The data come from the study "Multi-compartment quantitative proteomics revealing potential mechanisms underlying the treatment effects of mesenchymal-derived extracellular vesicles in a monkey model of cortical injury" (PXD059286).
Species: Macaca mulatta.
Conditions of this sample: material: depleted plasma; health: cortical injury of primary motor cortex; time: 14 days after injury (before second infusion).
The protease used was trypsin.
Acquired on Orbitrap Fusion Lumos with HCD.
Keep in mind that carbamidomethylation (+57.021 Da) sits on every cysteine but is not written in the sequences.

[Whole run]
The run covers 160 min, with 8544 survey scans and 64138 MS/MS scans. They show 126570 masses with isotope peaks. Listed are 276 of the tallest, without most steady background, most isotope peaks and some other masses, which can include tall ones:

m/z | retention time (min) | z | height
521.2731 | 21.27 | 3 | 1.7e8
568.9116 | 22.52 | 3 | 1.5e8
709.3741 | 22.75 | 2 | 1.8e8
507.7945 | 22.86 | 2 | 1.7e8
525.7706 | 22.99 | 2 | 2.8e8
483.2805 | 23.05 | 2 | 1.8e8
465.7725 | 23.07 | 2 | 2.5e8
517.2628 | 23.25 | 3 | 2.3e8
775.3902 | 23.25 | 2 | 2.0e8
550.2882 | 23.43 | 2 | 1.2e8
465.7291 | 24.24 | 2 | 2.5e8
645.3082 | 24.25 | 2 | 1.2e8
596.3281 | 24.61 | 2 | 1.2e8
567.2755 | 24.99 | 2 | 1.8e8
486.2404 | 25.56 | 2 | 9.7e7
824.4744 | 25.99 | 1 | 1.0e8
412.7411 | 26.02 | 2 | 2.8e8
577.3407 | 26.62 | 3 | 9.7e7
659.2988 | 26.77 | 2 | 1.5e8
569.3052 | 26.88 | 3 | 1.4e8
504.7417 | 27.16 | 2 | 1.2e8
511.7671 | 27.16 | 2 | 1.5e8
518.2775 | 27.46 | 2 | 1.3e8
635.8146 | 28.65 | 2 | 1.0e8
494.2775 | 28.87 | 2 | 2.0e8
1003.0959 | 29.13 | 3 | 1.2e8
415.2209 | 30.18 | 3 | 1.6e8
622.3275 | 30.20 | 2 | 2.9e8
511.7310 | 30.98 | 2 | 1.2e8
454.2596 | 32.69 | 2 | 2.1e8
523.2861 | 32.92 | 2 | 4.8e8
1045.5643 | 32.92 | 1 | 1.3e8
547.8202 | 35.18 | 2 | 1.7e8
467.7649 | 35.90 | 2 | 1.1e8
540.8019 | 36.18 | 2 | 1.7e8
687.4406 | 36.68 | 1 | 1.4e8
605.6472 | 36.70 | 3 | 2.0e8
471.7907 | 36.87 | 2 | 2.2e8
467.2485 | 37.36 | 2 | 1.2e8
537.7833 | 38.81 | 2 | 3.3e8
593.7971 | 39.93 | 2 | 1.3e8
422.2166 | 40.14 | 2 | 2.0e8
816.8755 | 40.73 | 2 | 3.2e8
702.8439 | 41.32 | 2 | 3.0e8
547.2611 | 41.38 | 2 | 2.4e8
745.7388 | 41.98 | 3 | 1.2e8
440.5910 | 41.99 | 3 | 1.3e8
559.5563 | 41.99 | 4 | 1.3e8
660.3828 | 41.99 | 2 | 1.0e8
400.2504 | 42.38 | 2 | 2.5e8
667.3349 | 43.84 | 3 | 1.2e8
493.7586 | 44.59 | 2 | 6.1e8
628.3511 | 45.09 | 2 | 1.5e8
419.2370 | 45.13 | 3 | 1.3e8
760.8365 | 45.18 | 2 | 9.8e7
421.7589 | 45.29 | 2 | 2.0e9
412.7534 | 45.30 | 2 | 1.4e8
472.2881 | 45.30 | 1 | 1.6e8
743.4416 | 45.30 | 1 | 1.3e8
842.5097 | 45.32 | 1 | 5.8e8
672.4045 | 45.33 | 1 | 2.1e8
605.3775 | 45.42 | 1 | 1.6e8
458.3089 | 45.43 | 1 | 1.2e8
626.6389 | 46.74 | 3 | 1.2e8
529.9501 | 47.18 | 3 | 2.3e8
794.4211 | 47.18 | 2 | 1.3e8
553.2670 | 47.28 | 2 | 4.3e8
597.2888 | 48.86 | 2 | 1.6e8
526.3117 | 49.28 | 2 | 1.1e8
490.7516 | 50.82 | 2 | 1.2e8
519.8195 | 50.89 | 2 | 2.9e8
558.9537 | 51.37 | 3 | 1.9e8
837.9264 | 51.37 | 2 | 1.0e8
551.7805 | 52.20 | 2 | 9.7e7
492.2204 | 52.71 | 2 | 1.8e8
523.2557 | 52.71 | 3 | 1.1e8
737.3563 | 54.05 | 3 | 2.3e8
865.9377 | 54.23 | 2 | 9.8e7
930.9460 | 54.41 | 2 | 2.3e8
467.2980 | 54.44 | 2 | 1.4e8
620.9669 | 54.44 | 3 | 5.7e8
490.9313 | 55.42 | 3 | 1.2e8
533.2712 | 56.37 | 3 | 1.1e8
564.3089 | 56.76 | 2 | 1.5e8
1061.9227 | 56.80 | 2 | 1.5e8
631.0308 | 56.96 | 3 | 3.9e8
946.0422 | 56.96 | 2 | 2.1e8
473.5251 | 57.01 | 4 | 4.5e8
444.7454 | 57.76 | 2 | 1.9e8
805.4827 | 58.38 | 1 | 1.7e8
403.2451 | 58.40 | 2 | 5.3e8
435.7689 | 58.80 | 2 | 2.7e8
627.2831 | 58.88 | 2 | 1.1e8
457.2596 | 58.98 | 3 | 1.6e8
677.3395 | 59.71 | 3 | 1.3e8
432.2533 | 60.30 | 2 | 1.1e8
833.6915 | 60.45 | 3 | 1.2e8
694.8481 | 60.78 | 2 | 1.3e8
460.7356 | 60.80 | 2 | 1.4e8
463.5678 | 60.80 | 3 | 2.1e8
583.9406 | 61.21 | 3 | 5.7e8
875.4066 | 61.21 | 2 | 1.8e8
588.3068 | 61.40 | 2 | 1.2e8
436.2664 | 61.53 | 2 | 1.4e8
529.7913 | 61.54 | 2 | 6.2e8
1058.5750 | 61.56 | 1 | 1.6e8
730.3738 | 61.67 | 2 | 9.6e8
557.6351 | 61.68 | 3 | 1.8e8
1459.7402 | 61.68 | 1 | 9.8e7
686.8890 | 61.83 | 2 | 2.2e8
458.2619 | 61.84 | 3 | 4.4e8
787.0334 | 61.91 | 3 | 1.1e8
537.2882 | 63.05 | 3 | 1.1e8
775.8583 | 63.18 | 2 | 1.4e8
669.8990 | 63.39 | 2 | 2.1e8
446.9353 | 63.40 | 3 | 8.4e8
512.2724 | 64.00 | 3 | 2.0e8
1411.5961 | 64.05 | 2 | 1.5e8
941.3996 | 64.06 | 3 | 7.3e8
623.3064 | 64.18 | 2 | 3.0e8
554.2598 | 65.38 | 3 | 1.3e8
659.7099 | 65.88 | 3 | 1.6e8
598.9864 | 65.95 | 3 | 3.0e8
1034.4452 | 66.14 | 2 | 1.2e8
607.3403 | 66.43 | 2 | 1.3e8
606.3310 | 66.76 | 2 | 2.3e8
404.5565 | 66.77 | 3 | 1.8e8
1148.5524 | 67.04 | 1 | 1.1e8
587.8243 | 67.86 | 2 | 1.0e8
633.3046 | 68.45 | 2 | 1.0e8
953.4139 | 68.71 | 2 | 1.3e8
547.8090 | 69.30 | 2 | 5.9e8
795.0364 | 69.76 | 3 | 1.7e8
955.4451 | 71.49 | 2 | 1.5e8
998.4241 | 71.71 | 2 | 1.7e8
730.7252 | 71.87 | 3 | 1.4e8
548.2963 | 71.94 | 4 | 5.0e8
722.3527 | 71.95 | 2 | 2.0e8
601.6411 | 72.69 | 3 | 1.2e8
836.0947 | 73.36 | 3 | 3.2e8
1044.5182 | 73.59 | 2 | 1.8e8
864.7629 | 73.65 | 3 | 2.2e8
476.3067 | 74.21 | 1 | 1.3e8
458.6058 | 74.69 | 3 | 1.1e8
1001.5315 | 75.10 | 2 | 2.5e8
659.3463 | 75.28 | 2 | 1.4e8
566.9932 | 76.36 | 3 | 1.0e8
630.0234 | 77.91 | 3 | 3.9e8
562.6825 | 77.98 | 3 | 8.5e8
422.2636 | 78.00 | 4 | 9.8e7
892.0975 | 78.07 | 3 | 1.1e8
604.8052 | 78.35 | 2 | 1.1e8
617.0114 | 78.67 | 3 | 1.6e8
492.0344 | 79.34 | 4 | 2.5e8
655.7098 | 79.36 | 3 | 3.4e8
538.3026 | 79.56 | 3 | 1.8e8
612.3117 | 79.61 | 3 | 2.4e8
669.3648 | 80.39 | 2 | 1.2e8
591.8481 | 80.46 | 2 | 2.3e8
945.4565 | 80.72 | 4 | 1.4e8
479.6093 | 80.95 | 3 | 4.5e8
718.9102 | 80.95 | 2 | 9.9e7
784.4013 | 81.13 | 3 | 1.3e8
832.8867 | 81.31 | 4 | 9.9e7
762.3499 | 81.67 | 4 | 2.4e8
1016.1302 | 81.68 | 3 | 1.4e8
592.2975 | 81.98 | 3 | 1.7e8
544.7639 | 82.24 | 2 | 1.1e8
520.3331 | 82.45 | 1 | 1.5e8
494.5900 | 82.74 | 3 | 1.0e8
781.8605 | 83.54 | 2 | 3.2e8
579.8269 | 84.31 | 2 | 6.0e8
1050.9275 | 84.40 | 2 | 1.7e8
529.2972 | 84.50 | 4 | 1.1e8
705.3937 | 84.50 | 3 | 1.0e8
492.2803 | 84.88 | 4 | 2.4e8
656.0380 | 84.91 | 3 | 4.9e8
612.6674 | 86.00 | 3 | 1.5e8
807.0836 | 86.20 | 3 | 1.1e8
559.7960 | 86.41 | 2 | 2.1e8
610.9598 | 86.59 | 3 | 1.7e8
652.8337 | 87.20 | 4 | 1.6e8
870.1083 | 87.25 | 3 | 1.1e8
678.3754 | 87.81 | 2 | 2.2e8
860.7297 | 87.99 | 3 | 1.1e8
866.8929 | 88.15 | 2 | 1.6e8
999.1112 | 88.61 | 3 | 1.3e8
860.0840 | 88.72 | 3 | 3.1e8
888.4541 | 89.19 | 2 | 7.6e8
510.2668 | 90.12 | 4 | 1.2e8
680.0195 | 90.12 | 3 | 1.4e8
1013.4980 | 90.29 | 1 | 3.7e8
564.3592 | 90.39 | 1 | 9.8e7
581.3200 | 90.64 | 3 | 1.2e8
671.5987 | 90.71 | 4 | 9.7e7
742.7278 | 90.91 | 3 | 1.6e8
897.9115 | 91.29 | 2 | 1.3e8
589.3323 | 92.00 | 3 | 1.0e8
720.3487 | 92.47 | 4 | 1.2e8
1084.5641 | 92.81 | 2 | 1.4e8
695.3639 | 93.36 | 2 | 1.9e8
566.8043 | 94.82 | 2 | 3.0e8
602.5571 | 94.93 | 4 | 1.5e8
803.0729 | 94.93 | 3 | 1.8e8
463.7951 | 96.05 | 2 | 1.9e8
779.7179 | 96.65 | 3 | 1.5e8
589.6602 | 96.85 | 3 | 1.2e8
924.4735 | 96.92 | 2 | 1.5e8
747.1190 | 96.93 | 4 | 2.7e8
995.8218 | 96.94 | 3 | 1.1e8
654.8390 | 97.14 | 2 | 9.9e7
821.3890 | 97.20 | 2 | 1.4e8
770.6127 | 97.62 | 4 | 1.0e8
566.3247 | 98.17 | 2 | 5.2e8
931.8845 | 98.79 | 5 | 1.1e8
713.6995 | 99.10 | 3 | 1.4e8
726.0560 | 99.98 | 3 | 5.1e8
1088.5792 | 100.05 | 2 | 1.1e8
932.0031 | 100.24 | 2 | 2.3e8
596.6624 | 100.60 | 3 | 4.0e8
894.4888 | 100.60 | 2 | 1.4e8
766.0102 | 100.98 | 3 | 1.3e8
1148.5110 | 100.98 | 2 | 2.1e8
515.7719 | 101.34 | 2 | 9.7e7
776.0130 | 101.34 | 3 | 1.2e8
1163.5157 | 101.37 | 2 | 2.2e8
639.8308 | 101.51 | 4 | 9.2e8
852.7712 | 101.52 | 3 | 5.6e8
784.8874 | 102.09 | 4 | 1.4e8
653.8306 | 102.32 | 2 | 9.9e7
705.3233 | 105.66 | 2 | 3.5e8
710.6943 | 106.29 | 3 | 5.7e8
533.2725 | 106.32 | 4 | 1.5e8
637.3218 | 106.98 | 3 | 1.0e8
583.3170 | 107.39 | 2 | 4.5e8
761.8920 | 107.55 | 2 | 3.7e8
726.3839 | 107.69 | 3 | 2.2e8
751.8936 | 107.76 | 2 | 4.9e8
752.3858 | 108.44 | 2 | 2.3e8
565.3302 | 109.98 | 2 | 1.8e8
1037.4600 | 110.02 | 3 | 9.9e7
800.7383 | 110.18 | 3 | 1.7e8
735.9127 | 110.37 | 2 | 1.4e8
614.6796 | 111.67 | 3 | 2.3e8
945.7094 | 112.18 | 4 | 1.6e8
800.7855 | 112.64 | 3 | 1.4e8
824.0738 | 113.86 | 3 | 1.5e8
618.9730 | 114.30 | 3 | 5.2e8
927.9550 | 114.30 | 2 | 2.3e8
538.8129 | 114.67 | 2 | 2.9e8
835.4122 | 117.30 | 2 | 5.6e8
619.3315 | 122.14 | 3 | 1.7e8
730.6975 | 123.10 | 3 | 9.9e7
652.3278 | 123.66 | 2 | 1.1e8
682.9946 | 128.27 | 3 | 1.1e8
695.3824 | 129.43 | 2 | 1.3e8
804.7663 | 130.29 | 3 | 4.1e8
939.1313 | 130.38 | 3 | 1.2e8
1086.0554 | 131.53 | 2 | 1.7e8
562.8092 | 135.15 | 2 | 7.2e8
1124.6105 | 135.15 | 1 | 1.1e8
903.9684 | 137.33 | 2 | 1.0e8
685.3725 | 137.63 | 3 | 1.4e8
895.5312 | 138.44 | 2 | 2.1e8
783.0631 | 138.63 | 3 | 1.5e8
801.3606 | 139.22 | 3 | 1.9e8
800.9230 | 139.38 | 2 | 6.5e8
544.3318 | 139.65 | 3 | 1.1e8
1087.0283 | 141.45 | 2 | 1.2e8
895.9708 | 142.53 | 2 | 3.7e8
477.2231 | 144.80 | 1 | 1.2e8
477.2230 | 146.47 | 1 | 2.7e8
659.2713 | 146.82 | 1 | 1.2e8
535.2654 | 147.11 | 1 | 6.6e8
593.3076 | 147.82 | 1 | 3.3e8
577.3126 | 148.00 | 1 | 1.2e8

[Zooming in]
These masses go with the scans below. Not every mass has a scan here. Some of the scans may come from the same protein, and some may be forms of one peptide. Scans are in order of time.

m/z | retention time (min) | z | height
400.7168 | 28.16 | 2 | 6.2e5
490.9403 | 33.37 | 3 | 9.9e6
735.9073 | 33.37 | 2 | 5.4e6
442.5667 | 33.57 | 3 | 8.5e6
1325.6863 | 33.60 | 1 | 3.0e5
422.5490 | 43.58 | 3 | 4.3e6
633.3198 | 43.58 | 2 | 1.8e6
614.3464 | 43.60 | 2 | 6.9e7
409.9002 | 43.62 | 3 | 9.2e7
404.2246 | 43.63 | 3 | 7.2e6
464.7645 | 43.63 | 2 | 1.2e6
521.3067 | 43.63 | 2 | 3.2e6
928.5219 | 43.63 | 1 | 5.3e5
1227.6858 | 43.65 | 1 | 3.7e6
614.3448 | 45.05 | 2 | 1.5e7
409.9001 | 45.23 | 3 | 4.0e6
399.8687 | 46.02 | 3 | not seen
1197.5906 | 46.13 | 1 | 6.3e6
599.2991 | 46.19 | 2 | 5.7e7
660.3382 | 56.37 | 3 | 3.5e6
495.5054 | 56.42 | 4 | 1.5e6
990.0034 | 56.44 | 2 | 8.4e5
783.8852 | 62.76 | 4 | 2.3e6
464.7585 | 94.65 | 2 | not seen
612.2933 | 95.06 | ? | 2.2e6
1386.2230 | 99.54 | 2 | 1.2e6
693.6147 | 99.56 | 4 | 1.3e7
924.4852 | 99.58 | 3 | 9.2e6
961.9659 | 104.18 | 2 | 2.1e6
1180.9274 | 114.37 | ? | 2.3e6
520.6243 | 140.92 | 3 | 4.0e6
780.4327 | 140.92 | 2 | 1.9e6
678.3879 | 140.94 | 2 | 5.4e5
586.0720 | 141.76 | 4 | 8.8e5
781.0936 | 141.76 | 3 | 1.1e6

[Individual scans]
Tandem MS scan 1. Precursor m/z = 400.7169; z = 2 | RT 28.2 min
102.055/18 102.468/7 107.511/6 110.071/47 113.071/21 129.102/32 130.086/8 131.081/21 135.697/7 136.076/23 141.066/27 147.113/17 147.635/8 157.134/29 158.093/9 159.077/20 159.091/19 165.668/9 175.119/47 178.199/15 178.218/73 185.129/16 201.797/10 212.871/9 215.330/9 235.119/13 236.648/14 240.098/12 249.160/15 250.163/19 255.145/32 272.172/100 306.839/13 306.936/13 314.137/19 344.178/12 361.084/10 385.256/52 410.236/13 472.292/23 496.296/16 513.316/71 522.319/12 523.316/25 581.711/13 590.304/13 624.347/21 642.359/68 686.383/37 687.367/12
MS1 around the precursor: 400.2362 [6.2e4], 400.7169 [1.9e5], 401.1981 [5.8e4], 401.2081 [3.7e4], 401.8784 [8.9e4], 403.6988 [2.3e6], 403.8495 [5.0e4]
Assignment: GTEQLPR, 99%
Peak labels:
* 272.172 = y2
* 513.316 = y4
* 642.359 = y5
* 385.256 = y3
* 175.119 = y1
* 255.145 = y2-17
* 141.066 = b2-18
* 624.347 = y5-18
* 131.081 = a2
* 159.077 = b2
* 102.055 = immonium E
* 158.093 = y1-17

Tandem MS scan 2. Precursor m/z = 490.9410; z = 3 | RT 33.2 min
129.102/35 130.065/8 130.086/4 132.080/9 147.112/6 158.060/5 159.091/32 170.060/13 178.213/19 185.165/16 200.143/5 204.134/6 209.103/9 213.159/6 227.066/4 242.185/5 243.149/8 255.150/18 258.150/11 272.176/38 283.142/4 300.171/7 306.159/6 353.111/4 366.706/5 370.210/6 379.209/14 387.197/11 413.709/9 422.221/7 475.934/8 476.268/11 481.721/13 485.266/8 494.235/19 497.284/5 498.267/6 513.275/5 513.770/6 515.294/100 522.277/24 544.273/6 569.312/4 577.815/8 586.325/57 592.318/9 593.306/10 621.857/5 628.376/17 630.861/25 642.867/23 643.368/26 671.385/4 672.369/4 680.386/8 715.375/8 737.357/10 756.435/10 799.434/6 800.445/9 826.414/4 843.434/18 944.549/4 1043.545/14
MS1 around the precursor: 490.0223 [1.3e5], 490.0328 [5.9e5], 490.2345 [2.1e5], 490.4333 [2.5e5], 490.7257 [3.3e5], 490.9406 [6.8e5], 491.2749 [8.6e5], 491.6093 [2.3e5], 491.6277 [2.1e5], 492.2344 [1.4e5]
Assignment: WLKGTEQLPRDK, 98%
Peak labels:
* 515.294 = y4
* 272.176 = a2
* 129.102 = y1-18
* 159.091 = immonium W
* 643.368 = y11^2+ M+1
* 522.277 = y9^2+
* 642.867 = y11^2+
* 843.434 = b7
* 628.376 = y5
* 1043.545 = y9
* 258.150 = y4^2+
* 756.435 = y6
* 413.709 = b7-17^2+
* 485.266 = precursor-17^3+
* 715.375 = b6
* 243.149 = b4^2+
* 577.815 = y10-17^2+
* 422.221 = b7^2+
* 300.171 = b2
* 147.112 = y1
* 370.210 = y6-17^2+
* 498.267 = y4-17
* 513.770 = y9-17^2+
* 497.284 = y4-18
* 513.275 = y9-18^2+
* 242.185 = int LK
* 569.312 = b5-17
* 130.086 = y1-17
* 826.414 = b7-17
Likely also present: QDGSVDFGR/2 at m/z 490.73, with y3 379.209, y4 494.235, y5 593.306, y7 737.357

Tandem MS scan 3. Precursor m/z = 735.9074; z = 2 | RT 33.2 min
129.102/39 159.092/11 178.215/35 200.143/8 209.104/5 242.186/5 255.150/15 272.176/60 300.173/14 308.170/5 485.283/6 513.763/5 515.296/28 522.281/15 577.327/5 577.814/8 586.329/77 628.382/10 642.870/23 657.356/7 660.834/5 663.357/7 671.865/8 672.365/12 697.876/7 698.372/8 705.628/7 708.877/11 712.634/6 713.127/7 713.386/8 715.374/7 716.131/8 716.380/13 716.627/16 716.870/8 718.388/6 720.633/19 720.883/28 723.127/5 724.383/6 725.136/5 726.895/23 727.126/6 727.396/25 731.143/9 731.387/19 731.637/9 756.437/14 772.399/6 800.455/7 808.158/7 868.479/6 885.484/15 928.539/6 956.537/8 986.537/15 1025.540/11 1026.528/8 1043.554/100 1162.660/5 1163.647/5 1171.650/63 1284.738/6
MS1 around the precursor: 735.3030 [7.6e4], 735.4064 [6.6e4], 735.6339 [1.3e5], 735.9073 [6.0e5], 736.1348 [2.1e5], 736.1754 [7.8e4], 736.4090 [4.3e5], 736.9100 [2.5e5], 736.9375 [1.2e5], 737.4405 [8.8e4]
Same neutral mass as scan 2, at another charge and at about the same time. The peaks in common include that scan's b2, b6, y4, y5, y6, y9, y9^2+ and y11^2+.
Assignment: WLKGTEQLPRDK, 99%
Peak labels:
* 1043.554 = y9
* 1171.650 = y10
* 272.176 = a2
* 129.102 = y1-18
* 515.296 = y4
* 727.396 = precursor-17^2+
* 726.895 = precursor-18^2+
* 642.870 = y11^2+
* 986.537 = y8
* 522.281 = y9^2+
* 885.484 = y7
* 300.173 = b2
* 756.437 = y6
* 1025.540 = y9-18
* 159.092 = immonium W
* 628.382 = y5
* 956.537 = b8
* 1026.528 = y9-17
* 577.814 = y10-17^2+
* 715.374 = b6
* 485.283 = b4
* 1284.738 = y11
* 577.327 = y10-18^2+
* 242.186 = int LK
* 513.763 = y9-17^2+

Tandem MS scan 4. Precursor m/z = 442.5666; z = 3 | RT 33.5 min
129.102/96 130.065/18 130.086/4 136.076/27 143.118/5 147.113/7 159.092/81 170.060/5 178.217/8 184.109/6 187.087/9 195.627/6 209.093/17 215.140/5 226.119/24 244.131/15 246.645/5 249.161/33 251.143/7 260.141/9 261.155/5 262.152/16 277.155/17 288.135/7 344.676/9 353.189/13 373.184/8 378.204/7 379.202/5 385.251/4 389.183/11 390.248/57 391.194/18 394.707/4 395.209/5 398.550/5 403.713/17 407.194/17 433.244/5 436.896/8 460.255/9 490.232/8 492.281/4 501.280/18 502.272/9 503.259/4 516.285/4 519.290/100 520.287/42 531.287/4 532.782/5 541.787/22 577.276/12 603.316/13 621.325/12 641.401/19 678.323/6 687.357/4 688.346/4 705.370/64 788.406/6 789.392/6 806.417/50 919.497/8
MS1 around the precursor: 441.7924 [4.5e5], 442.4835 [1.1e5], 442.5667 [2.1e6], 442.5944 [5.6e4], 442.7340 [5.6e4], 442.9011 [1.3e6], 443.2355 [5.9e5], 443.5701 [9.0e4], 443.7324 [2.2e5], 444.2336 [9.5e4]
Assignment: DKYLTWESRK, 99%
Peak labels:
* 519.290 = y4
* 129.102 = y1-18
* 159.092 = immonium W
* 705.370 = y5
* 390.248 = y3
* 806.417 = y6
* 249.161 = int YL-28
* 136.076 = immonium Y
* 226.119 = b2-18
* 541.787 = y8^2+
* 501.280 = y4-18
* 407.194 = b3
* 277.155 = int YL
* 403.713 = y6^2+
* 244.131 = b2
* 603.316 = b5-18
* 353.189 = y5^2+
* 621.325 = b5
* 389.183 = b3-18
* 460.255 = y7^2+
* 502.272 = b4-18
* 344.676 = y5-17^2+
* 260.141 = int TW-28
* 919.497 = y7
* 373.184 = int ESR
* 436.896 = precursor-17^3+
* 288.135 = int TW
* 251.143 = y4-18^2+
* 147.113 = y1
* 378.204 = int YLT
* 195.627 = y3^2+
* 789.392 = b6-18
* 788.406 = y6-18
* 532.782 = y8-18^2+
* 215.140 = int LT
* 379.202 = a3
* 130.086 = y1-17
* 687.357 = y5-18
* 394.707 = y6-18^2+
* 688.346 = y5-17

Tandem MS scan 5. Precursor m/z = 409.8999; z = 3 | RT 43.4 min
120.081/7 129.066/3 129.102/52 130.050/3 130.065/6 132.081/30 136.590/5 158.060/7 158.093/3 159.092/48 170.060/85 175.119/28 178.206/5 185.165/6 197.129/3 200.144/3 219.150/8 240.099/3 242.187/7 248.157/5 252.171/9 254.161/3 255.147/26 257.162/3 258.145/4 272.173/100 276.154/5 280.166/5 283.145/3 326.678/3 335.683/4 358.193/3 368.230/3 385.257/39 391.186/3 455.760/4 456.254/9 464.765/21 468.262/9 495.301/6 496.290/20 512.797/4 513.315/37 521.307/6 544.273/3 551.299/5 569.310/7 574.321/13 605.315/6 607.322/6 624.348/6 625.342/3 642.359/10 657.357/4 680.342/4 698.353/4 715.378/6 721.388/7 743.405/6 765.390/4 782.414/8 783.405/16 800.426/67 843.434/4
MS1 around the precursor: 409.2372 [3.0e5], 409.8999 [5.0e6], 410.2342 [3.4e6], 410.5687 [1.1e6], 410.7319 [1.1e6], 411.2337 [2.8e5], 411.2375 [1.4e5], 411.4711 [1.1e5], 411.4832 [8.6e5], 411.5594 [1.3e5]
Against scan 3, this peptide measures about 243.12 Da lighter. The peaks in common include that scan's b6. Moved by the same mass: that scan's y4 to 272.173 (y2 here), y5 to 385.257 (y3 here), y6 to 513.315 (y4 here), y7 to 642.359 (y5 here), y8 to 743.405 (y6 here).
Assignment: WLKGTEQLPR, 99%
Peak labels:
* 272.173 = y2
* 800.426 = y7
* 159.092 = immonium W
* 385.257 = y3
* 513.315 = y4
* 175.119 = y1
* 255.147 = y2-17
* 464.765 = y8^2+
* 496.290 = y4-17
* 783.405 = y7-17
* 642.359 = y5
* 468.262 = b4-17
* 456.254 = y8-17^2+
* 782.414 = y7-18
* 569.310 = b5-17
* 242.187 = int LK
* 743.405 = y6
* 521.307 = y9^2+
* 715.378 = b6
* 495.301 = y4-18
* 624.348 = y5-18
* 136.590 = y2^2+
* 455.760 = y8-18^2+
* 843.434 = b7
* 512.797 = y9-17^2+
* 698.353 = b6-17
* 358.193 = b6^2+
* 158.093 = y1-17
* 368.230 = y3-17
* 254.161 = y2-18
* 257.162 = y4^2+

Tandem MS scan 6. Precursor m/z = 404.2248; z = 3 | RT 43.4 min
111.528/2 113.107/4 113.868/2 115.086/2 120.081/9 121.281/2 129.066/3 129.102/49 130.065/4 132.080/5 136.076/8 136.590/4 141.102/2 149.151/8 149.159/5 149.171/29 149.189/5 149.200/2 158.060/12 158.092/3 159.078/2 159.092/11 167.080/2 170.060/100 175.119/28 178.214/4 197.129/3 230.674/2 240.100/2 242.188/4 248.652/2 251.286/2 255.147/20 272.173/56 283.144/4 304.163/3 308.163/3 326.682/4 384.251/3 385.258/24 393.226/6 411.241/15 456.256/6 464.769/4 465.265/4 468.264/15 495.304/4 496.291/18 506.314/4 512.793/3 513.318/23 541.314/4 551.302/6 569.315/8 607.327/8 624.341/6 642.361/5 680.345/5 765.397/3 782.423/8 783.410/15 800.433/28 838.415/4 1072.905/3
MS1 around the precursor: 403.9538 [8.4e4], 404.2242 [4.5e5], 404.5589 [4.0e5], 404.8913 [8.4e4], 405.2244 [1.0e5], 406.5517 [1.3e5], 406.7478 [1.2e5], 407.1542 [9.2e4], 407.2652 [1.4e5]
Assignment: unknown

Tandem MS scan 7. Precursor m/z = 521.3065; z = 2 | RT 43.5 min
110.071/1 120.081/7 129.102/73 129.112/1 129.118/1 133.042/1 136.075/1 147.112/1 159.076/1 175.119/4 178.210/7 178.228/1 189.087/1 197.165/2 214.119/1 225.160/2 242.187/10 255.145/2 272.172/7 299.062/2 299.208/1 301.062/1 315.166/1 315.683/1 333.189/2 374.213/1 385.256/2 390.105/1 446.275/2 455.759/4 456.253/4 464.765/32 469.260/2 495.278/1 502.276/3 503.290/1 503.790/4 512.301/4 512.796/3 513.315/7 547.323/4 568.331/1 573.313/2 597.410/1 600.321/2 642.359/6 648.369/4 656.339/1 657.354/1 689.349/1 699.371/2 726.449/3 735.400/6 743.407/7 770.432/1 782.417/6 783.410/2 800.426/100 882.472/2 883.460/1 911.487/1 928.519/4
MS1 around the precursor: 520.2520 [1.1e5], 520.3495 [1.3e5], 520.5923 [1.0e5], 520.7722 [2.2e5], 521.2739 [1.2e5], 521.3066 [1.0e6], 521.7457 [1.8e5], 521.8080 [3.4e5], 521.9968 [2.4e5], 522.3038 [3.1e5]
Compared with scan 5, the neutral mass is about 186.08 Da lighter. The two peak together, so the shorter may have broken off the longer in the ion source. Shared peaks include scan 5's y1, y2, y3, y4, y5, y6, y7 and y8^2+. Shifted by that mass: scan 5's b7 to 657.354 (b6 here).
Assignment: LKGTEQLPR, 99%
Peak labels:
* 800.426 = y7
* 464.765 = y8^2+
* 242.187 = b2
* 743.407 = y6
* 513.315 = y4
* 272.172 = y2
* 782.417 = y7-18
* 642.359 = y5
* 512.301 = precursor-18^2+
* 175.119 = y1
* 928.519 = y8
* 456.253 = y8-17^2+
* 455.759 = y8-18^2+
* 512.796 = precursor-17^2+
* 255.145 = y2-17
* 225.160 = b2-17
* 385.256 = y3
* 159.076 = int GT
* 299.208 = b3
* 657.354 = b6
* 129.112 = immonium R
* 911.487 = y8-17

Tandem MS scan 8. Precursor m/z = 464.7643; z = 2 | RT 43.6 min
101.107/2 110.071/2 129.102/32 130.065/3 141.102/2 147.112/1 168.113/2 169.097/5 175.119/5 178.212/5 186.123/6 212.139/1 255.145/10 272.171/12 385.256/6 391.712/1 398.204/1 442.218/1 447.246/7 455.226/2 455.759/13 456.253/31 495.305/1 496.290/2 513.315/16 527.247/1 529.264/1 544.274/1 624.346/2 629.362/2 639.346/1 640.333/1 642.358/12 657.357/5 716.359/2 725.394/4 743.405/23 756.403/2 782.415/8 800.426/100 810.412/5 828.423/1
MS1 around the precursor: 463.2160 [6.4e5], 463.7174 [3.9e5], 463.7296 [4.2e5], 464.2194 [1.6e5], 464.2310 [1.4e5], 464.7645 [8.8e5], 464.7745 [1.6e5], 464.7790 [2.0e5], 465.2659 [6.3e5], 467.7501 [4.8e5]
Against scan 7, the neutral mass is about 113.08 Da lighter. The two peak together, so the shorter may have broken off the longer in the ion source. Shared peaks include scan 7's y1, y2, y3, y4, y5, y6 and y7. Shifted by that mass: scan 7's b3 to 186.123 (b2 here), b6 to 544.274 (b5 here).
Assignment: KGTEQLPR, 99%
Peak labels:
* 800.426 = y7
* 456.253 = precursor-17^2+
* 743.405 = y6
* 513.315 = y4
* 455.759 = precursor-18^2+
* 272.171 = y2
* 642.358 = y5
* 255.145 = y2-17
* 782.415 = y7-18
* 186.123 = b2
* 385.256 = y3
* 175.119 = y1
* 169.097 = b2-17
* 657.357 = b6
* 725.394 = y6-18
* 101.107 = a1
* 496.290 = y4-17
* 624.346 = y5-18
* 168.113 = b2-18
* 629.362 = a6
* 391.712 = y7-18^2+
* 398.204 = b4-18
* 495.305 = y4-18
* 527.247 = b5-17
* 544.274 = b5
* 640.333 = b6-17
* 639.346 = b6-18

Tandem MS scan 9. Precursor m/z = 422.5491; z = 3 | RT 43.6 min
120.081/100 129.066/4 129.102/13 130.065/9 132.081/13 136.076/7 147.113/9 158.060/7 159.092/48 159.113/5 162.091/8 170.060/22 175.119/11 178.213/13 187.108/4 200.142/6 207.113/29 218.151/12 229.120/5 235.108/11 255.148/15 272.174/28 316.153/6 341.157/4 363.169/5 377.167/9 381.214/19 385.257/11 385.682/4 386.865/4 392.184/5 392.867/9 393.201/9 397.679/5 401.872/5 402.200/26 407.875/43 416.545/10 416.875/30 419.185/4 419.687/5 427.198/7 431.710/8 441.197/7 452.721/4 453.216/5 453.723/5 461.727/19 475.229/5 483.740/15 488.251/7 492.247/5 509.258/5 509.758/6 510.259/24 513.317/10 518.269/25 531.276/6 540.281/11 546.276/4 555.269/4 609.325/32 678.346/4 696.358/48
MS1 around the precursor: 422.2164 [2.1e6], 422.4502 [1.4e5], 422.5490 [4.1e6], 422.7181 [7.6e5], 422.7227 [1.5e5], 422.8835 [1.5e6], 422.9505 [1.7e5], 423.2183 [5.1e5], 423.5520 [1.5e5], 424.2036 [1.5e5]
Relative to scan 5, this peptide measures about 37.95 Da heavier. Shared peaks include that scan's y1, y2, y3 and y4. Shifted by that mass, divided by the ion's charge: that scan's b6^2+ to 377.167, y8^2+ to 483.740, y9^2+ to 540.281.
Assignment: WLKGTEQLPR + a calcium ion in place of two protons (+37.947 Da) (site open), 90%
Peak labels:
* 159.092 = immonium W
* 416.875 = precursor-17^3+
* 272.174 = y2
* 483.740 = y8^2+
* 255.148 = y2-17
* 540.281 = y9^2+
* 385.257 = y3
* 175.119 = y1
* 416.545 = precursor-18^3+
* 513.317 = y4
* 377.167 = b6^2+
* 441.197 = b7^2+
* 531.276 = y9-18^2+
* 419.687 = y7^2+
* 475.229 = y8-17^2+

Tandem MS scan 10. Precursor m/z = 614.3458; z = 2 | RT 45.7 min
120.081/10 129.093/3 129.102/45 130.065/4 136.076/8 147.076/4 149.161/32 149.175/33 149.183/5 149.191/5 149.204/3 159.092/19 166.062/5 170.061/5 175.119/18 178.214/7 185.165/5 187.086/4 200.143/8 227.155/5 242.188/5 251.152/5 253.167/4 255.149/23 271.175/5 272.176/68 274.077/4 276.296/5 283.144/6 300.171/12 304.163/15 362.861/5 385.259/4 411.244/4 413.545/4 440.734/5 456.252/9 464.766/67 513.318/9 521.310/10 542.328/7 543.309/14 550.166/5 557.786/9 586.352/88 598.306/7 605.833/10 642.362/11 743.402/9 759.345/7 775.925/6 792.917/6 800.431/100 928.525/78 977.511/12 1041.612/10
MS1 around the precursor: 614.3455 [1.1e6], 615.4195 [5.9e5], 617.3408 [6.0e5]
The same neutral mass as scan 5, in a different charge state, but 2 min later. Recurring here: that scan's y2, y3, y4, y5, y6, y7, y8^2+ and y9^2+.
Assignment: WLKGTEQLPR, 99%
Peak labels:
* 800.431 = y7
* 928.525 = y8
* 272.176 = y2
* 464.766 = y8^2+
* 255.149 = y2-17
* 159.092 = immonium W
* 175.119 = y1
* 300.171 = b2
* 642.362 = y5
* 521.310 = y9^2+
* 605.833 = precursor-17^2+
* 1041.612 = y9
* 456.252 = y8-17^2+
* 743.402 = y6
* 513.318 = y4
* 242.188 = int LK
* 385.259 = y3
* 411.244 = b3-17

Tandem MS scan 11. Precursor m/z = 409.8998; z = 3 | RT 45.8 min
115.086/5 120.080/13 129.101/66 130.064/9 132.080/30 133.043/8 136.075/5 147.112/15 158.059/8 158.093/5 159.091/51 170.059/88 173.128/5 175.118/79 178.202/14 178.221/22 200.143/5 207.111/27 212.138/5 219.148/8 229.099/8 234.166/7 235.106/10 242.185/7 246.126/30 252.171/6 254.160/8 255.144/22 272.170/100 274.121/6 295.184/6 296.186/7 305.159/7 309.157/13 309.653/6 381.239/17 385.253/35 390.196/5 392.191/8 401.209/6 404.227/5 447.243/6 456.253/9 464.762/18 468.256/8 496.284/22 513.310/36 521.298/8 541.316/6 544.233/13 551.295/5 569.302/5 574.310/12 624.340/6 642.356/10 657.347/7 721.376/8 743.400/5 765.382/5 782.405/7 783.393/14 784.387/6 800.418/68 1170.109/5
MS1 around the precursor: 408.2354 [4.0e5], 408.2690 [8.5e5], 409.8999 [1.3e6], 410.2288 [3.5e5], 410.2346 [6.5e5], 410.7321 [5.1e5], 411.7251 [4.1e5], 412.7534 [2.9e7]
Same precursor as scan 5, but 2 min later. Shared peaks include that scan's y2, y3, y4, y5, y6, y7, y8^2+ and y9^2+.
Assignment: WLKGTEQLPR, 99%
Peak labels:
* 272.170 = y2
* 175.118 = y1
* 800.418 = y7
* 159.091 = immonium W
* 513.310 = y4
* 385.253 = y3
* 255.144 = y2-17
* 496.284 = y4-17
* 464.762 = y8^2+
* 783.393 = y7-17
* 642.356 = y5
* 456.253 = y8-17^2+
* 468.256 = b4-17
* 521.298 = y9^2+
* 254.160 = y2-18
* 242.185 = int LK
* 782.405 = y7-18
* 624.340 = y5-18
* 743.400 = y6
* 158.093 = y1-17
* 569.302 = b5-17

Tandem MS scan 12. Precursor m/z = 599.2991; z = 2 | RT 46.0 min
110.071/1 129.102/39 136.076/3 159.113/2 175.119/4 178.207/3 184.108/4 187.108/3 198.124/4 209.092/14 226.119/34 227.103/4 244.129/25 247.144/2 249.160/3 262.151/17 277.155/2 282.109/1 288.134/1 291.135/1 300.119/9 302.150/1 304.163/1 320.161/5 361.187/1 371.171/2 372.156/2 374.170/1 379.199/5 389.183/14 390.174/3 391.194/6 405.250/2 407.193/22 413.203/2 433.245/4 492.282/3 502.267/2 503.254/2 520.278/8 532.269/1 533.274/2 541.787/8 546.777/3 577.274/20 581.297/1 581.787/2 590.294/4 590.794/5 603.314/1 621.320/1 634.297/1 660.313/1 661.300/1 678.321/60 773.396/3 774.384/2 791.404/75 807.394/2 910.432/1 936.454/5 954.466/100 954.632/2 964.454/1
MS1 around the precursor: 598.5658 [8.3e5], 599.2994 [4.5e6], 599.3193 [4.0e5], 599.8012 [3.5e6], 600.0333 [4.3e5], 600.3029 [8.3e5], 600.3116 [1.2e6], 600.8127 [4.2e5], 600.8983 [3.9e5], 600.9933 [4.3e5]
Compared with scan 4, the neutral mass is about 128.09 Da lighter. The peaks in common include scan 4's b2, b3 and b5. Shifted by that mass: scan 4's y3 to 262.151 (y2 here), y4 to 391.194 (y3 here), y5 to 577.274 (y4 here), y6 to 678.321 (y5 here), y7 to 791.404 (y6 here).
Assignment: DKYLTWESR, 99%
Peak labels:
* 954.466 = y7
* 791.404 = y6
* 678.321 = y5
* 226.119 = b2-18
* 244.129 = b2
* 407.193 = b3
* 577.274 = y4
* 262.151 = y2
* 389.183 = b3-18
* 541.787 = y8^2+
* 520.278 = b4
* 391.194 = y3
* 379.199 = a3
* 936.454 = b7
* 590.794 = precursor-18^2+ M+1
* 590.294 = precursor-18^2+
* 227.103 = b2-17
* 175.119 = y1
* 492.282 = a4
* 249.160 = int YL-28
* 136.076 = immonium Y
* 773.396 = y6-18
* 503.254 = b4-17
* 774.384 = y6-17
* 405.250 = int KYL
* 533.274 = y8-17^2+
* 502.267 = b4-18
* 277.155 = int YL
* 661.300 = y5-17
* 621.320 = b5
* 603.314 = b5-18
* 660.313 = y5-18
* 374.170 = y3-17
* 288.134 = int TW

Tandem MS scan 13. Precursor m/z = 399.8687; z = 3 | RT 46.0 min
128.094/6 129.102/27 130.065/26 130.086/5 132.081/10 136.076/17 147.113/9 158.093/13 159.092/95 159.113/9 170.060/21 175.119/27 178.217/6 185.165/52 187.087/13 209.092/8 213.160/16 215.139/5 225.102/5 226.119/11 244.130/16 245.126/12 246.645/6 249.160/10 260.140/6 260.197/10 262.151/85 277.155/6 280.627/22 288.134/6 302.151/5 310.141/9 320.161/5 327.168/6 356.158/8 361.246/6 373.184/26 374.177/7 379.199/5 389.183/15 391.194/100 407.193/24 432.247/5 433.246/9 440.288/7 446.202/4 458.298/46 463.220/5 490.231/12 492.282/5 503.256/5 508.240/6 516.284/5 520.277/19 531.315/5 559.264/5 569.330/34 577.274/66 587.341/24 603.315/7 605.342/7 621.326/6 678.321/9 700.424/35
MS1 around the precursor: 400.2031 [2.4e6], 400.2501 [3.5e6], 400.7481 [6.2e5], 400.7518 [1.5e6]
Same neutral mass as scan 12, at another charge and at about the same time. Shared peaks include scan 12's b3, b4, b5, y1, y2, y3, y4 and y5.
Assignment: DKYLTWESR, 99%
Peak labels:
* 391.194 = y3
* 159.092 = immonium W
* 262.151 = y2
* 577.274 = y4
* 175.119 = y1
* 373.184 = y3-18
* 407.193 = b3
* 280.627 = y4-17^2+
* 520.277 = b4
* 136.076 = immonium Y
* 244.130 = b2
* 389.183 = b3-18
* 158.093 = y1-17
* 245.126 = y2-17
* 226.119 = b2-18
* 249.160 = int YL-28
* 678.321 = y5
* 603.315 = b5-18
* 621.326 = b5
* 288.134 = int TW
* 277.155 = int YL
* 260.140 = int TW-28
* 492.282 = a4
* 379.199 = a3
* 215.139 = int LT
* 559.264 = y4-18
* 503.256 = b4-17

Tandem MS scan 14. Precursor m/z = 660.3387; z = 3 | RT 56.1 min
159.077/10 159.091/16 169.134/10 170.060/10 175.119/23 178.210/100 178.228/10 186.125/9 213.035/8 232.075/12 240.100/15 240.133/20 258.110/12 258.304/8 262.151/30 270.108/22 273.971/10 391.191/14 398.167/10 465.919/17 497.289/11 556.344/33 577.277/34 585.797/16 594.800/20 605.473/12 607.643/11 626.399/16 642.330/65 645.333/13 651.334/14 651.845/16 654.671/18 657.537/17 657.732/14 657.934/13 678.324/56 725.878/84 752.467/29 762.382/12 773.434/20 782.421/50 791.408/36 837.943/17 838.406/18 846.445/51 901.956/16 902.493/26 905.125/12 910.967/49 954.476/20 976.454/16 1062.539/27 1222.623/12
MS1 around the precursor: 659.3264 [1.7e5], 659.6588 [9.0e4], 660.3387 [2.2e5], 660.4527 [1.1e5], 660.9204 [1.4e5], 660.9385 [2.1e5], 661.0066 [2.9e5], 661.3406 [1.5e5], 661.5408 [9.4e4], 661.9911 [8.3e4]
Against scan 13, the neutral mass is about 781.41 Da heavier. The peaks in common include scan 13's y1, y2, y3, y4 and y5.
Assignment: GTEQLPRDKYLTWESR, 99%
Peak labels:
* 725.878 = y11^2+
* 642.330 = b11-18^2+
* 678.324 = y5
* 846.445 = y13^2+
* 782.421 = b7
* 910.967 = y14^2+
* 791.408 = y6
* 577.277 = y4
* 262.151 = y2
* 175.119 = y1
* 270.108 = b3-18
* 773.434 = int PRDKYL
* 954.476 = y7
* 594.800 = b10^2+
* 654.671 = precursor-17^3+
* 837.943 = y13-17^2+
* 585.797 = b10-18^2+
* 901.956 = y14-18^2+
* 159.091 = immonium W
* 240.100 = int EQ-18
* 391.191 = y3
* 651.334 = b11^2+
* 258.110 = int EQ
* 398.167 = b4-18
* 159.077 = b2

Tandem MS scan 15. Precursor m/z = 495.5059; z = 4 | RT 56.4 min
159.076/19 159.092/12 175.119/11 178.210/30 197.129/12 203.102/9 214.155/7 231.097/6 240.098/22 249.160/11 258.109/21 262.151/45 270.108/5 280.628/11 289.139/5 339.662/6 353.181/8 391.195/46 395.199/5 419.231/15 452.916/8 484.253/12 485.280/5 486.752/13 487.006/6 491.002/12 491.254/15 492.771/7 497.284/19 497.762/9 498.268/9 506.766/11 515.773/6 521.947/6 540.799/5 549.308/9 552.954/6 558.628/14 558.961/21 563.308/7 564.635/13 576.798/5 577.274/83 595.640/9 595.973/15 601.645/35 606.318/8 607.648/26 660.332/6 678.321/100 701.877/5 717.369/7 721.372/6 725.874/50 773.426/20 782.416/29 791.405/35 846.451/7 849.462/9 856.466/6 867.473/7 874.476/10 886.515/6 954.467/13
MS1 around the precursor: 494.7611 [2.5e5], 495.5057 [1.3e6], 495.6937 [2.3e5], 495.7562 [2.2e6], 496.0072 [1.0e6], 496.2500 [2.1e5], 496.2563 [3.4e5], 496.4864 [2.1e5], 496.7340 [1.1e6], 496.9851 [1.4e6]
Same neutral mass as scan 14, in a different charge state and at about the same time. Recurring here: scan 14's y2, y3, y4, y5, y6, y7, y11^2+ and y13^2+.
Assignment: GTEQLPRDKYLTWESR, 99%
Peak labels:
* 678.321 = y5
* 577.274 = y4
* 725.874 = y11^2+
* 391.195 = y3
* 262.151 = y2
* 791.405 = y6
* 782.416 = b7
* 607.648 = y14^3+
* 240.098 = int EQ-18
* 258.109 = int EQ
* 773.426 = int PRDKYL
* 497.284 = int PRDK
* 159.076 = b2
* 491.254 = precursor-17^4+
* 564.635 = y13^3+
* 954.467 = y7
* 484.253 = y11^3+
* 159.092 = immonium W
* 491.002 = precursor-18^4+
* 280.628 = y4-17^2+
* 175.119 = y1
* 203.102 = int TE-28
* 846.451 = y13^2+
* 717.369 = y11-17^2+
* 521.947 = y12^3+
* 339.662 = y5^2+
* 231.097 = int TE
* 270.108 = b3-18
* 289.139 = y4^2+
* 701.877 = b12^2+

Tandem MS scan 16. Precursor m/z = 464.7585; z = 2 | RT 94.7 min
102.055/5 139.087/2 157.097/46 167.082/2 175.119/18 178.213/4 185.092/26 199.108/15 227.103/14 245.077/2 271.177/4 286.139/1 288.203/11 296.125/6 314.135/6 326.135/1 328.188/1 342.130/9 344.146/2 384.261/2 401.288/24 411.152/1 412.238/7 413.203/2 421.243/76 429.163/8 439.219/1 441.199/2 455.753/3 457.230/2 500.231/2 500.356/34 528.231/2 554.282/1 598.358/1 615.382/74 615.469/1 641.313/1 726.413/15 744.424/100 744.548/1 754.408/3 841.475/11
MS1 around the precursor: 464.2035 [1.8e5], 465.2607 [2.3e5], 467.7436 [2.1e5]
Assignment: SPEDVLIR, 99%
Peak labels:
* 744.424 = y6
* 421.243 = y7^2+
* 615.382 = y5
* 157.097 = a2
* 500.356 = y4
* 185.092 = b2
* 401.288 = y3
* 175.119 = y1
* 726.413 = y6-18
* 199.108 = int PE-28
* 227.103 = int PE
* 288.203 = y2
* 841.475 = y7
* 342.130 = int PED
* 429.163 = b4
* 412.238 = y7-18^2+
* 314.135 = b3
* 296.125 = b3-18
* 102.055 = immonium E
* 271.177 = y2-17
* 455.753 = precursor-18^2+
* 441.199 = int PEDV
* 384.261 = y3-17
* 167.082 = b2-18
* 245.077 = int ED
* 344.146 = int EDV
* 528.231 = b5
* 457.230 = int EDVL
* 328.188 = int DVL
* 598.358 = y5-17
* 641.313 = b6
* 554.282 = int PEDVL
* 286.139 = a3
* 411.152 = b4-18
* 326.135 = int EDV-18

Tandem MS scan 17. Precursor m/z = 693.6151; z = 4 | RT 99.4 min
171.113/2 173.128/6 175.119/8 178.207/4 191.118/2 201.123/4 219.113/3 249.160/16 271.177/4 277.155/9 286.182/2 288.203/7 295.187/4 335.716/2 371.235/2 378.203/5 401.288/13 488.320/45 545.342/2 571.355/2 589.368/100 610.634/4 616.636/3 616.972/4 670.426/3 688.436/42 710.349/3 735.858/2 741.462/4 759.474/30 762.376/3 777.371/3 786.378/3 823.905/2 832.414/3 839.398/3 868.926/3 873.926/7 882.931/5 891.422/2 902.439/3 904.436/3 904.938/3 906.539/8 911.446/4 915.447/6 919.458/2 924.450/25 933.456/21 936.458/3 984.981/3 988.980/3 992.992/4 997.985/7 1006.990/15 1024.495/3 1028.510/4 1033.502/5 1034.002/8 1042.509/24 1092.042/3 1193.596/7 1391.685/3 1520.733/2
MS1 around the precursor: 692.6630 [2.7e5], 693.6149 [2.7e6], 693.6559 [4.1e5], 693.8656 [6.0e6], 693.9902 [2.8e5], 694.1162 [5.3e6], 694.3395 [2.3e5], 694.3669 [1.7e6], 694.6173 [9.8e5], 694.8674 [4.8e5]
Assignment: YLTWESRKEPSQGTTTFAVTSILR, 99%
Peak labels:
* 589.368 = y5
* 488.320 = y4
* 688.436 = y6
* 759.474 = y7
* 924.450 = b16-18^2+
* 1042.509 = b18^2+
* 933.456 = b16^2+
* 249.160 = a2
* 1006.990 = b17^2+
* 401.288 = y3
* 277.155 = b2
* 175.119 = y1
* 1034.002 = b18-17^2+
* 906.539 = y8
* 873.926 = b15-18^2+
* 288.203 = y2
* 1193.596 = b9
* 997.985 = b17-18^2+
* 173.128 = int VT-28
* 378.203 = b3
* 882.931 = b15^2+
* 1033.502 = b18-18^2+
* 295.187 = y5^2+
* 201.123 = int VT
* 271.177 = y2-17
* 741.462 = y7-18
* 832.414 = b14^2+
* 1092.042 = b19^2+
* 670.426 = y6-18
* 936.458 = b7
* 219.113 = int FA
* 335.716 = y6-18^2+
* 171.113 = int AV
* 571.355 = y5-18
* 286.182 = y5-18^2+
* 191.118 = int FA-28
* 371.235 = y7-18^2+

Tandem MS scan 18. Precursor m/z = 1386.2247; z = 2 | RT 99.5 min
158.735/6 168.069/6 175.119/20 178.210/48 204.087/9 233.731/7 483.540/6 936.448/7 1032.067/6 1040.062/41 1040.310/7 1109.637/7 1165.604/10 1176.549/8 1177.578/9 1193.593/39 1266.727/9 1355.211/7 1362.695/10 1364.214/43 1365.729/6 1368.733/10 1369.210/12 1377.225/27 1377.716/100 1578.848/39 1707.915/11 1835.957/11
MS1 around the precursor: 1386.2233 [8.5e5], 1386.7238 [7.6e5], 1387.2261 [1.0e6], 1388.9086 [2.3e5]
Same neutral mass as scan 17, in a different charge state and at about the same time. Recurring here: that scan's b7, b9 and y1.
Assignment: YLTWESRKEPSQGTTTFAVTSILR, 90%
Peak labels:
* 1377.716 = precursor-17^2+
* 1040.062 = y19^2+
* 1193.593 = b9
* 1578.848 = y15
* 1377.225 = precursor-18^2+
* 175.119 = y1
* 1835.957 = y17
* 1707.915 = y16
* 1165.604 = a9
* 1177.578 = b21-17^2+
* 1266.727 = y12
* 1176.549 = b9-17
* 936.448 = b7

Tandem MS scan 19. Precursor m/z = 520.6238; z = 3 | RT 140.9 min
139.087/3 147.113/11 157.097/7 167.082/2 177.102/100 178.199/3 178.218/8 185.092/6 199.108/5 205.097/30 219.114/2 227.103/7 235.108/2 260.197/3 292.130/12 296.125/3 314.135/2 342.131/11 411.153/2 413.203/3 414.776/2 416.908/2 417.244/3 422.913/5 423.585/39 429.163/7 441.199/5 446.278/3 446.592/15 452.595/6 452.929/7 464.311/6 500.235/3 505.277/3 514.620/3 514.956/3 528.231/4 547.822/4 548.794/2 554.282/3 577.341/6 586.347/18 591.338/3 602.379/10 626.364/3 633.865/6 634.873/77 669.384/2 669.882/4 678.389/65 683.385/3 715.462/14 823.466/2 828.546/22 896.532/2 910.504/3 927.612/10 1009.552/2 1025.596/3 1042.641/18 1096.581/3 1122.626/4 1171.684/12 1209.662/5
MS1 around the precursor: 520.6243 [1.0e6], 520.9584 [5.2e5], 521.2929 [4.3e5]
Assignment: GFSPEDVLIRWLK, 99%
Peak labels:
* 177.102 = a2
* 634.873 = y10^2+
* 678.389 = y11^2+
* 423.585 = y10^3+
* 205.097 = b2
* 828.546 = y6
* 586.347 = y9^2+
* 1042.641 = y8
* 715.462 = y5
* 1171.684 = y9
* 292.130 = b3
* 342.131 = int PED
* 147.113 = y1
* 602.379 = y4
* 927.612 = y7
* 429.163 = int SPED
* 157.097 = int SP-28
* 452.929 = y11^3+ M+1
* 227.103 = int PE
* 464.311 = y7^2+
* 452.595 = y11^3+
* 577.341 = y9-18^2+
* 185.092 = int SP
* 199.108 = int PE-28
* 441.199 = int PEDV
* 669.882 = y11-17^2+
* 296.125 = int SPE-18
* 514.956 = precursor-18^3+ M+1
* 1096.581 = b10-18
* 260.197 = y2
* 446.278 = y3
* 514.620 = precursor-18^3+
* 554.282 = int PEDVL
* 626.364 = y10-17^2+
* 314.135 = int SPE
* 669.384 = y11-18^2+
* 167.082 = int SP-18
* 548.794 = b10-18^2+
* 235.108 = int FS
* 414.776 = y6^2+

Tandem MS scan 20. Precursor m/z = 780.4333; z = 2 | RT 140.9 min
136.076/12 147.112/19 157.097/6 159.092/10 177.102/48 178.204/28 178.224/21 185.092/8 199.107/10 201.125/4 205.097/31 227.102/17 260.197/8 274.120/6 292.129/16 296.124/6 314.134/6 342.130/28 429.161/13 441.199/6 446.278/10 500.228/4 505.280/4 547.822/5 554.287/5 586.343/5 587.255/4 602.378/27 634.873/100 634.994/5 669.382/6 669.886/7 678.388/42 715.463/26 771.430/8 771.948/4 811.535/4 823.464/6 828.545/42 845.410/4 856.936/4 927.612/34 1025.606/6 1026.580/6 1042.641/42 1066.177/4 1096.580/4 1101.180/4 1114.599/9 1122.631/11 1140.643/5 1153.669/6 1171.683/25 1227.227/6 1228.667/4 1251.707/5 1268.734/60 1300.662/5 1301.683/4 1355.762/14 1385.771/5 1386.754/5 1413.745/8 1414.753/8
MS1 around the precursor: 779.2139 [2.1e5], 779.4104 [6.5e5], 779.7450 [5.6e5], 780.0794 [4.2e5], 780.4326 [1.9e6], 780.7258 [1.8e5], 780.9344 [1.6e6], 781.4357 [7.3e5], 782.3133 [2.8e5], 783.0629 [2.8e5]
The same neutral mass as scan 19, in a different charge state and at about the same time. The peaks in common include that scan's y5, y6, y7, y8, y9, y9^2+, y10^2+ and y11^2+.
Assignment: GFSPEDVLIRWLK, 99%
Peak labels:
* 634.873 = y10^2+
* 1268.734 = y10
* 177.102 = a2
* 828.545 = y6
* 678.388 = y11^2+
* 1042.641 = y8
* 927.612 = y7
* 205.097 = b2
* 342.130 = int PED
* 602.378 = y4
* 715.463 = y5
* 1171.683 = y9
* 147.112 = y1
* 227.102 = int PE
* 292.129 = b3
* 1355.762 = y11
* 429.161 = int SPED
* 199.107 = int PE-28
* 446.278 = y3
* 159.092 = immonium W
* 1114.599 = b10
* 1414.753 = b12 M+1
* 771.430 = precursor-18^2+
* 260.197 = y2
* 1413.745 = b12
* 185.092 = int SP
* 669.886 = y11-18^2+ M+1
* 669.382 = y11-18^2+
* 296.124 = int SPE-18
* 314.134 = int SPE
* 1025.606 = y8-17
* 274.120 = b3-18
* 157.097 = int SP-28
* 1153.669 = y9-18
* 441.199 = int PEDV
* 1300.662 = b11
* 586.343 = y9^2+
* 1251.707 = y10-17
* 1096.580 = b10-18
* 845.410 = b8

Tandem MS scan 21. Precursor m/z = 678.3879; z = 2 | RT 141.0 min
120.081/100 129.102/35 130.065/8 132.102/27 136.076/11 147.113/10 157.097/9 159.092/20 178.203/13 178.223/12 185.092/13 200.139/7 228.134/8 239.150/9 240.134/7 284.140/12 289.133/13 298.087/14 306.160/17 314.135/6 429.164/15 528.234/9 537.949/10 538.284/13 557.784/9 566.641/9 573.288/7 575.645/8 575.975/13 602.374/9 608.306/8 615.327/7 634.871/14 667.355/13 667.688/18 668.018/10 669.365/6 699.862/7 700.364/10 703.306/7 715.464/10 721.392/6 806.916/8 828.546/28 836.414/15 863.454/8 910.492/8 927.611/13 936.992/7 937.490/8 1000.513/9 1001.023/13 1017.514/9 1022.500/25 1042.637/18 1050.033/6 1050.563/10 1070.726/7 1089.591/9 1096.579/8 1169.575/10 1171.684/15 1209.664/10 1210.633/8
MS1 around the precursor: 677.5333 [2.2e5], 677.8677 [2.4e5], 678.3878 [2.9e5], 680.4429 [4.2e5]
Against scan 19, the neutral mass is about 204.09 Da lighter. The two peak together, so the shorter may have broken off the longer in the ion source. The peaks in common include that scan's y1, y4, y5, y6, y7, y8, y9 and y10^2+.
Assignment: SPEDVLIRWLK, 99%
Peak labels:
* 129.102 = y1-18
* 828.546 = y6
* 159.092 = immonium W
* 1042.637 = y8
* 1171.684 = y9
* 429.164 = b4
* 634.871 = y10^2+
* 185.092 = b2
* 927.611 = y7
* 1209.664 = b10
* 147.113 = y1
* 715.464 = y5
* 157.097 = a2
* 528.234 = b5
* 602.374 = y4
* 910.492 = b8
* 1096.579 = b9
* 314.135 = b3

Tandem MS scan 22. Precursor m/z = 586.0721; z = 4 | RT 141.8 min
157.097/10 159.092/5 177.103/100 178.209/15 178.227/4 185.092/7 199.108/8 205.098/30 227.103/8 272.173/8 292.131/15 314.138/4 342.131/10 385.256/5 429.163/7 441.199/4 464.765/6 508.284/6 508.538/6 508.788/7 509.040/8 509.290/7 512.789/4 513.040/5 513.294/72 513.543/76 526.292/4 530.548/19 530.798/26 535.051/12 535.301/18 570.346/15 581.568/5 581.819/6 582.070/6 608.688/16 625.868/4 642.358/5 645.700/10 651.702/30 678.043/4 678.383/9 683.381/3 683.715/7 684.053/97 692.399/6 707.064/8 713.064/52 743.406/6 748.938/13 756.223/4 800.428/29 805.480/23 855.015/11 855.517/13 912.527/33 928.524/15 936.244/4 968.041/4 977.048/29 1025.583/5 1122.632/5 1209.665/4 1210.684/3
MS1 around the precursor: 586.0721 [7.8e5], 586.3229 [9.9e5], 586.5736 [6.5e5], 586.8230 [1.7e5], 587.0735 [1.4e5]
Against scan 20, this peptide measures about 781.41 Da heavier. The peaks in common include scan 20's b2 and b3. Moved by the same mass, divided by the ion's charge: scan 20's y1 to 928.524 (y8 here), y9^2+ to 977.048 (y16^2+ here), y10^2+ to 1025.583 (y17^2+ here).
Assignment: GFSPEDVLIRWLKGTEQLPR, 99%
Peak labels:
* 177.103 = a2
* 684.053 = y17^3+
* 513.543 = y17^4+ M+1
* 513.294 = y17^4+
* 713.064 = y18^3+
* 912.527 = y15^2+
* 205.098 = b2
* 651.702 = y16^3+
* 977.048 = y16^2+
* 800.428 = y7
* 805.480 = y13^2+
* 535.301 = y18^4+ M+1
* 608.688 = y15^3+
* 292.131 = b3
* 570.346 = y14^3+
* 928.524 = y8
* 855.517 = y14^2+ M+1
* 748.938 = y12^2+
* 535.051 = y18^4+
* 855.015 = y14^2+
* 157.097 = int SP-28
* 342.131 = int PED
* 272.173 = y2
* 199.108 = int PE-28
* 227.103 = int PE
* 429.163 = int SPED
* 185.092 = int SP
* 581.819 = precursor-17^4+
* 464.765 = y8^2+
* 582.070 = precursor-17^4+ M+1
* 692.399 = y11^2+
* 743.406 = y6
* 581.568 = precursor-18^4+
* 1025.583 = y17^2+
* 385.256 = y3
* 159.092 = immonium W
* 642.358 = y5
* 441.199 = int PEDV
* 1209.665 = y10-18
* 968.041 = y16-18^2+
* 512.789 = y9-17^2+
* 314.138 = int SPE

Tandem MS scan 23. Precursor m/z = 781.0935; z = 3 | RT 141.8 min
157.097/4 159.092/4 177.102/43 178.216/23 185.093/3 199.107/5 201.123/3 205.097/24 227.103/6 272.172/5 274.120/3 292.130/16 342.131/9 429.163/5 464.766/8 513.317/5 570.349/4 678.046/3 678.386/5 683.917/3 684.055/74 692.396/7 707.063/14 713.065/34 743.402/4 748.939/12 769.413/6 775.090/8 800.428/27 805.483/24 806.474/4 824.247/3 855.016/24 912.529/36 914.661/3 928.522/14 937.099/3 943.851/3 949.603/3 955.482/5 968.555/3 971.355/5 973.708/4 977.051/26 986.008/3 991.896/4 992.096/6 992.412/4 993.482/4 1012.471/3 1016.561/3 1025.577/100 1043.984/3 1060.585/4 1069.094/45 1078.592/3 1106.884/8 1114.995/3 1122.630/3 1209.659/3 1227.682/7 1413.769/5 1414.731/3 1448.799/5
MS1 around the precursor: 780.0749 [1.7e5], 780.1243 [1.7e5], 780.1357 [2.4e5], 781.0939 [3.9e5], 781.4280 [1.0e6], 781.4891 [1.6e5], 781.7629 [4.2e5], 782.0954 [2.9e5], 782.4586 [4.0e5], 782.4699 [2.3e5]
The same neutral mass as scan 22, at another charge and at about the same time. Recurring here: scan 22's y12^2+, y13^2+, y14^2+, y15^2+, y16^2+, y17^2+, y17^3+ and y18^3+.
Assignment: GFSPEDVLIRWLKGTEQLPR, 99%
Peak labels:
* 1025.577 = y17^2+
* 684.055 = y17^3+
* 1069.094 = y18^2+
* 177.102 = a2
* 912.529 = y15^2+
* 713.065 = y18^3+
* 800.428 = y7
* 977.051 = y16^2+
* 205.097 = b2
* 805.483 = y13^2+
* 855.016 = y14^2+
* 292.130 = b3
* 928.522 = y8
* 748.939 = y12^2+
* 342.131 = int PED
* 775.090 = precursor-18^3+
* 464.766 = y8^2+
* 692.396 = y11^2+
* 1227.682 = y10
* 227.103 = int PE
* 513.317 = y4
* 272.172 = y2
* 429.163 = int SPED
* 199.107 = int PE-28
* 743.402 = y6
* 1060.585 = y18-17^2+
* 157.097 = int SP-28
* 159.092 = immonium W
* 274.120 = b3-18
* 185.093 = int SP

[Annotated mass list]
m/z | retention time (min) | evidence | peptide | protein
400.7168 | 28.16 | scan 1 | GTEQLPR | IGHA
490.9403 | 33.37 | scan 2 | WLKGTEQLPRDK | IGHA
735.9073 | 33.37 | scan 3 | WLKGTEQLPRDK | IGHA
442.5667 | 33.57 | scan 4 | DKYLTWESRK | IGHA
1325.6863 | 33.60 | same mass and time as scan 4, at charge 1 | DKYLTWESRK | IGHA
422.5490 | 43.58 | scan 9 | WLKGTEQLPR with a calcium ion in place of two protons (+37.947 Da) (unlocalised) | IGHA
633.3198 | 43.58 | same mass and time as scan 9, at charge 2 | WLKGTEQLPR with a calcium ion in place of two protons (+37.947 Da) (unlocalised) | IGHA
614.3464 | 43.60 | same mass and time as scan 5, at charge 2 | WLKGTEQLPR | IGHA
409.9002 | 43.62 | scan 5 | WLKGTEQLPR | IGHA
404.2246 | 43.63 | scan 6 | unknown | -
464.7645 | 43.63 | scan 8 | KGTEQLPR | IGHA
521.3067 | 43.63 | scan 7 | LKGTEQLPR | IGHA
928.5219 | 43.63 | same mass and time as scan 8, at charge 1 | KGTEQLPR | IGHA
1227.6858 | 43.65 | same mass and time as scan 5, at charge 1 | WLKGTEQLPR | IGHA
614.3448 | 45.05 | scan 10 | WLKGTEQLPR | IGHA
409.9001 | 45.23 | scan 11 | WLKGTEQLPR | IGHA
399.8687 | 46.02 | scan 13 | DKYLTWESR | IGHA
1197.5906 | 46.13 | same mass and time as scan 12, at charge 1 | DKYLTWESR | IGHA
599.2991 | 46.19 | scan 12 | DKYLTWESR | IGHA
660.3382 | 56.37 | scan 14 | GTEQLPRDKYLTWESR | IGHA
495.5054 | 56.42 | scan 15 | GTEQLPRDKYLTWESR | IGHA
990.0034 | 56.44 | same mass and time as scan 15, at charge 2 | GTEQLPRDKYLTWESR | IGHA
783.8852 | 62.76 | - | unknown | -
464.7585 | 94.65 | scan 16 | SPEDVLIR | IGHA
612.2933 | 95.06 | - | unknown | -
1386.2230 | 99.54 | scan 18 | YLTWESRKEPSQGTTTFAVTSILR | IGHA
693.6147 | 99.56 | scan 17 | YLTWESRKEPSQGTTTFAVTSILR | IGHA
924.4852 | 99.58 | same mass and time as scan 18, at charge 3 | YLTWESRKEPSQGTTTFAVTSILR | IGHA
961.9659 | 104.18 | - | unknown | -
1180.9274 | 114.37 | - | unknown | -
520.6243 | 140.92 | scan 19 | GFSPEDVLIRWLK | IGHA
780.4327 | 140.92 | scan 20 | GFSPEDVLIRWLK | IGHA
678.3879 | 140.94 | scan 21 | SPEDVLIRWLK | IGHA
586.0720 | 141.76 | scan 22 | GFSPEDVLIRWLKGTEQLPR | IGHA
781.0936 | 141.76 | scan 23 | GFSPEDVLIRWLKGTEQLPR | IGHA

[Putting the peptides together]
- Scans 1, 2, 3, 4, 5, 7, 8, 9, 10, 11, 12, 13, 14, 15, 16, 17, 18, 19, 20, 21, 22 and 23: 13 peptides of IGHA*22 (IGHA, A0AA48P8J6). These scans cover residues 242-287 of its 341 residues.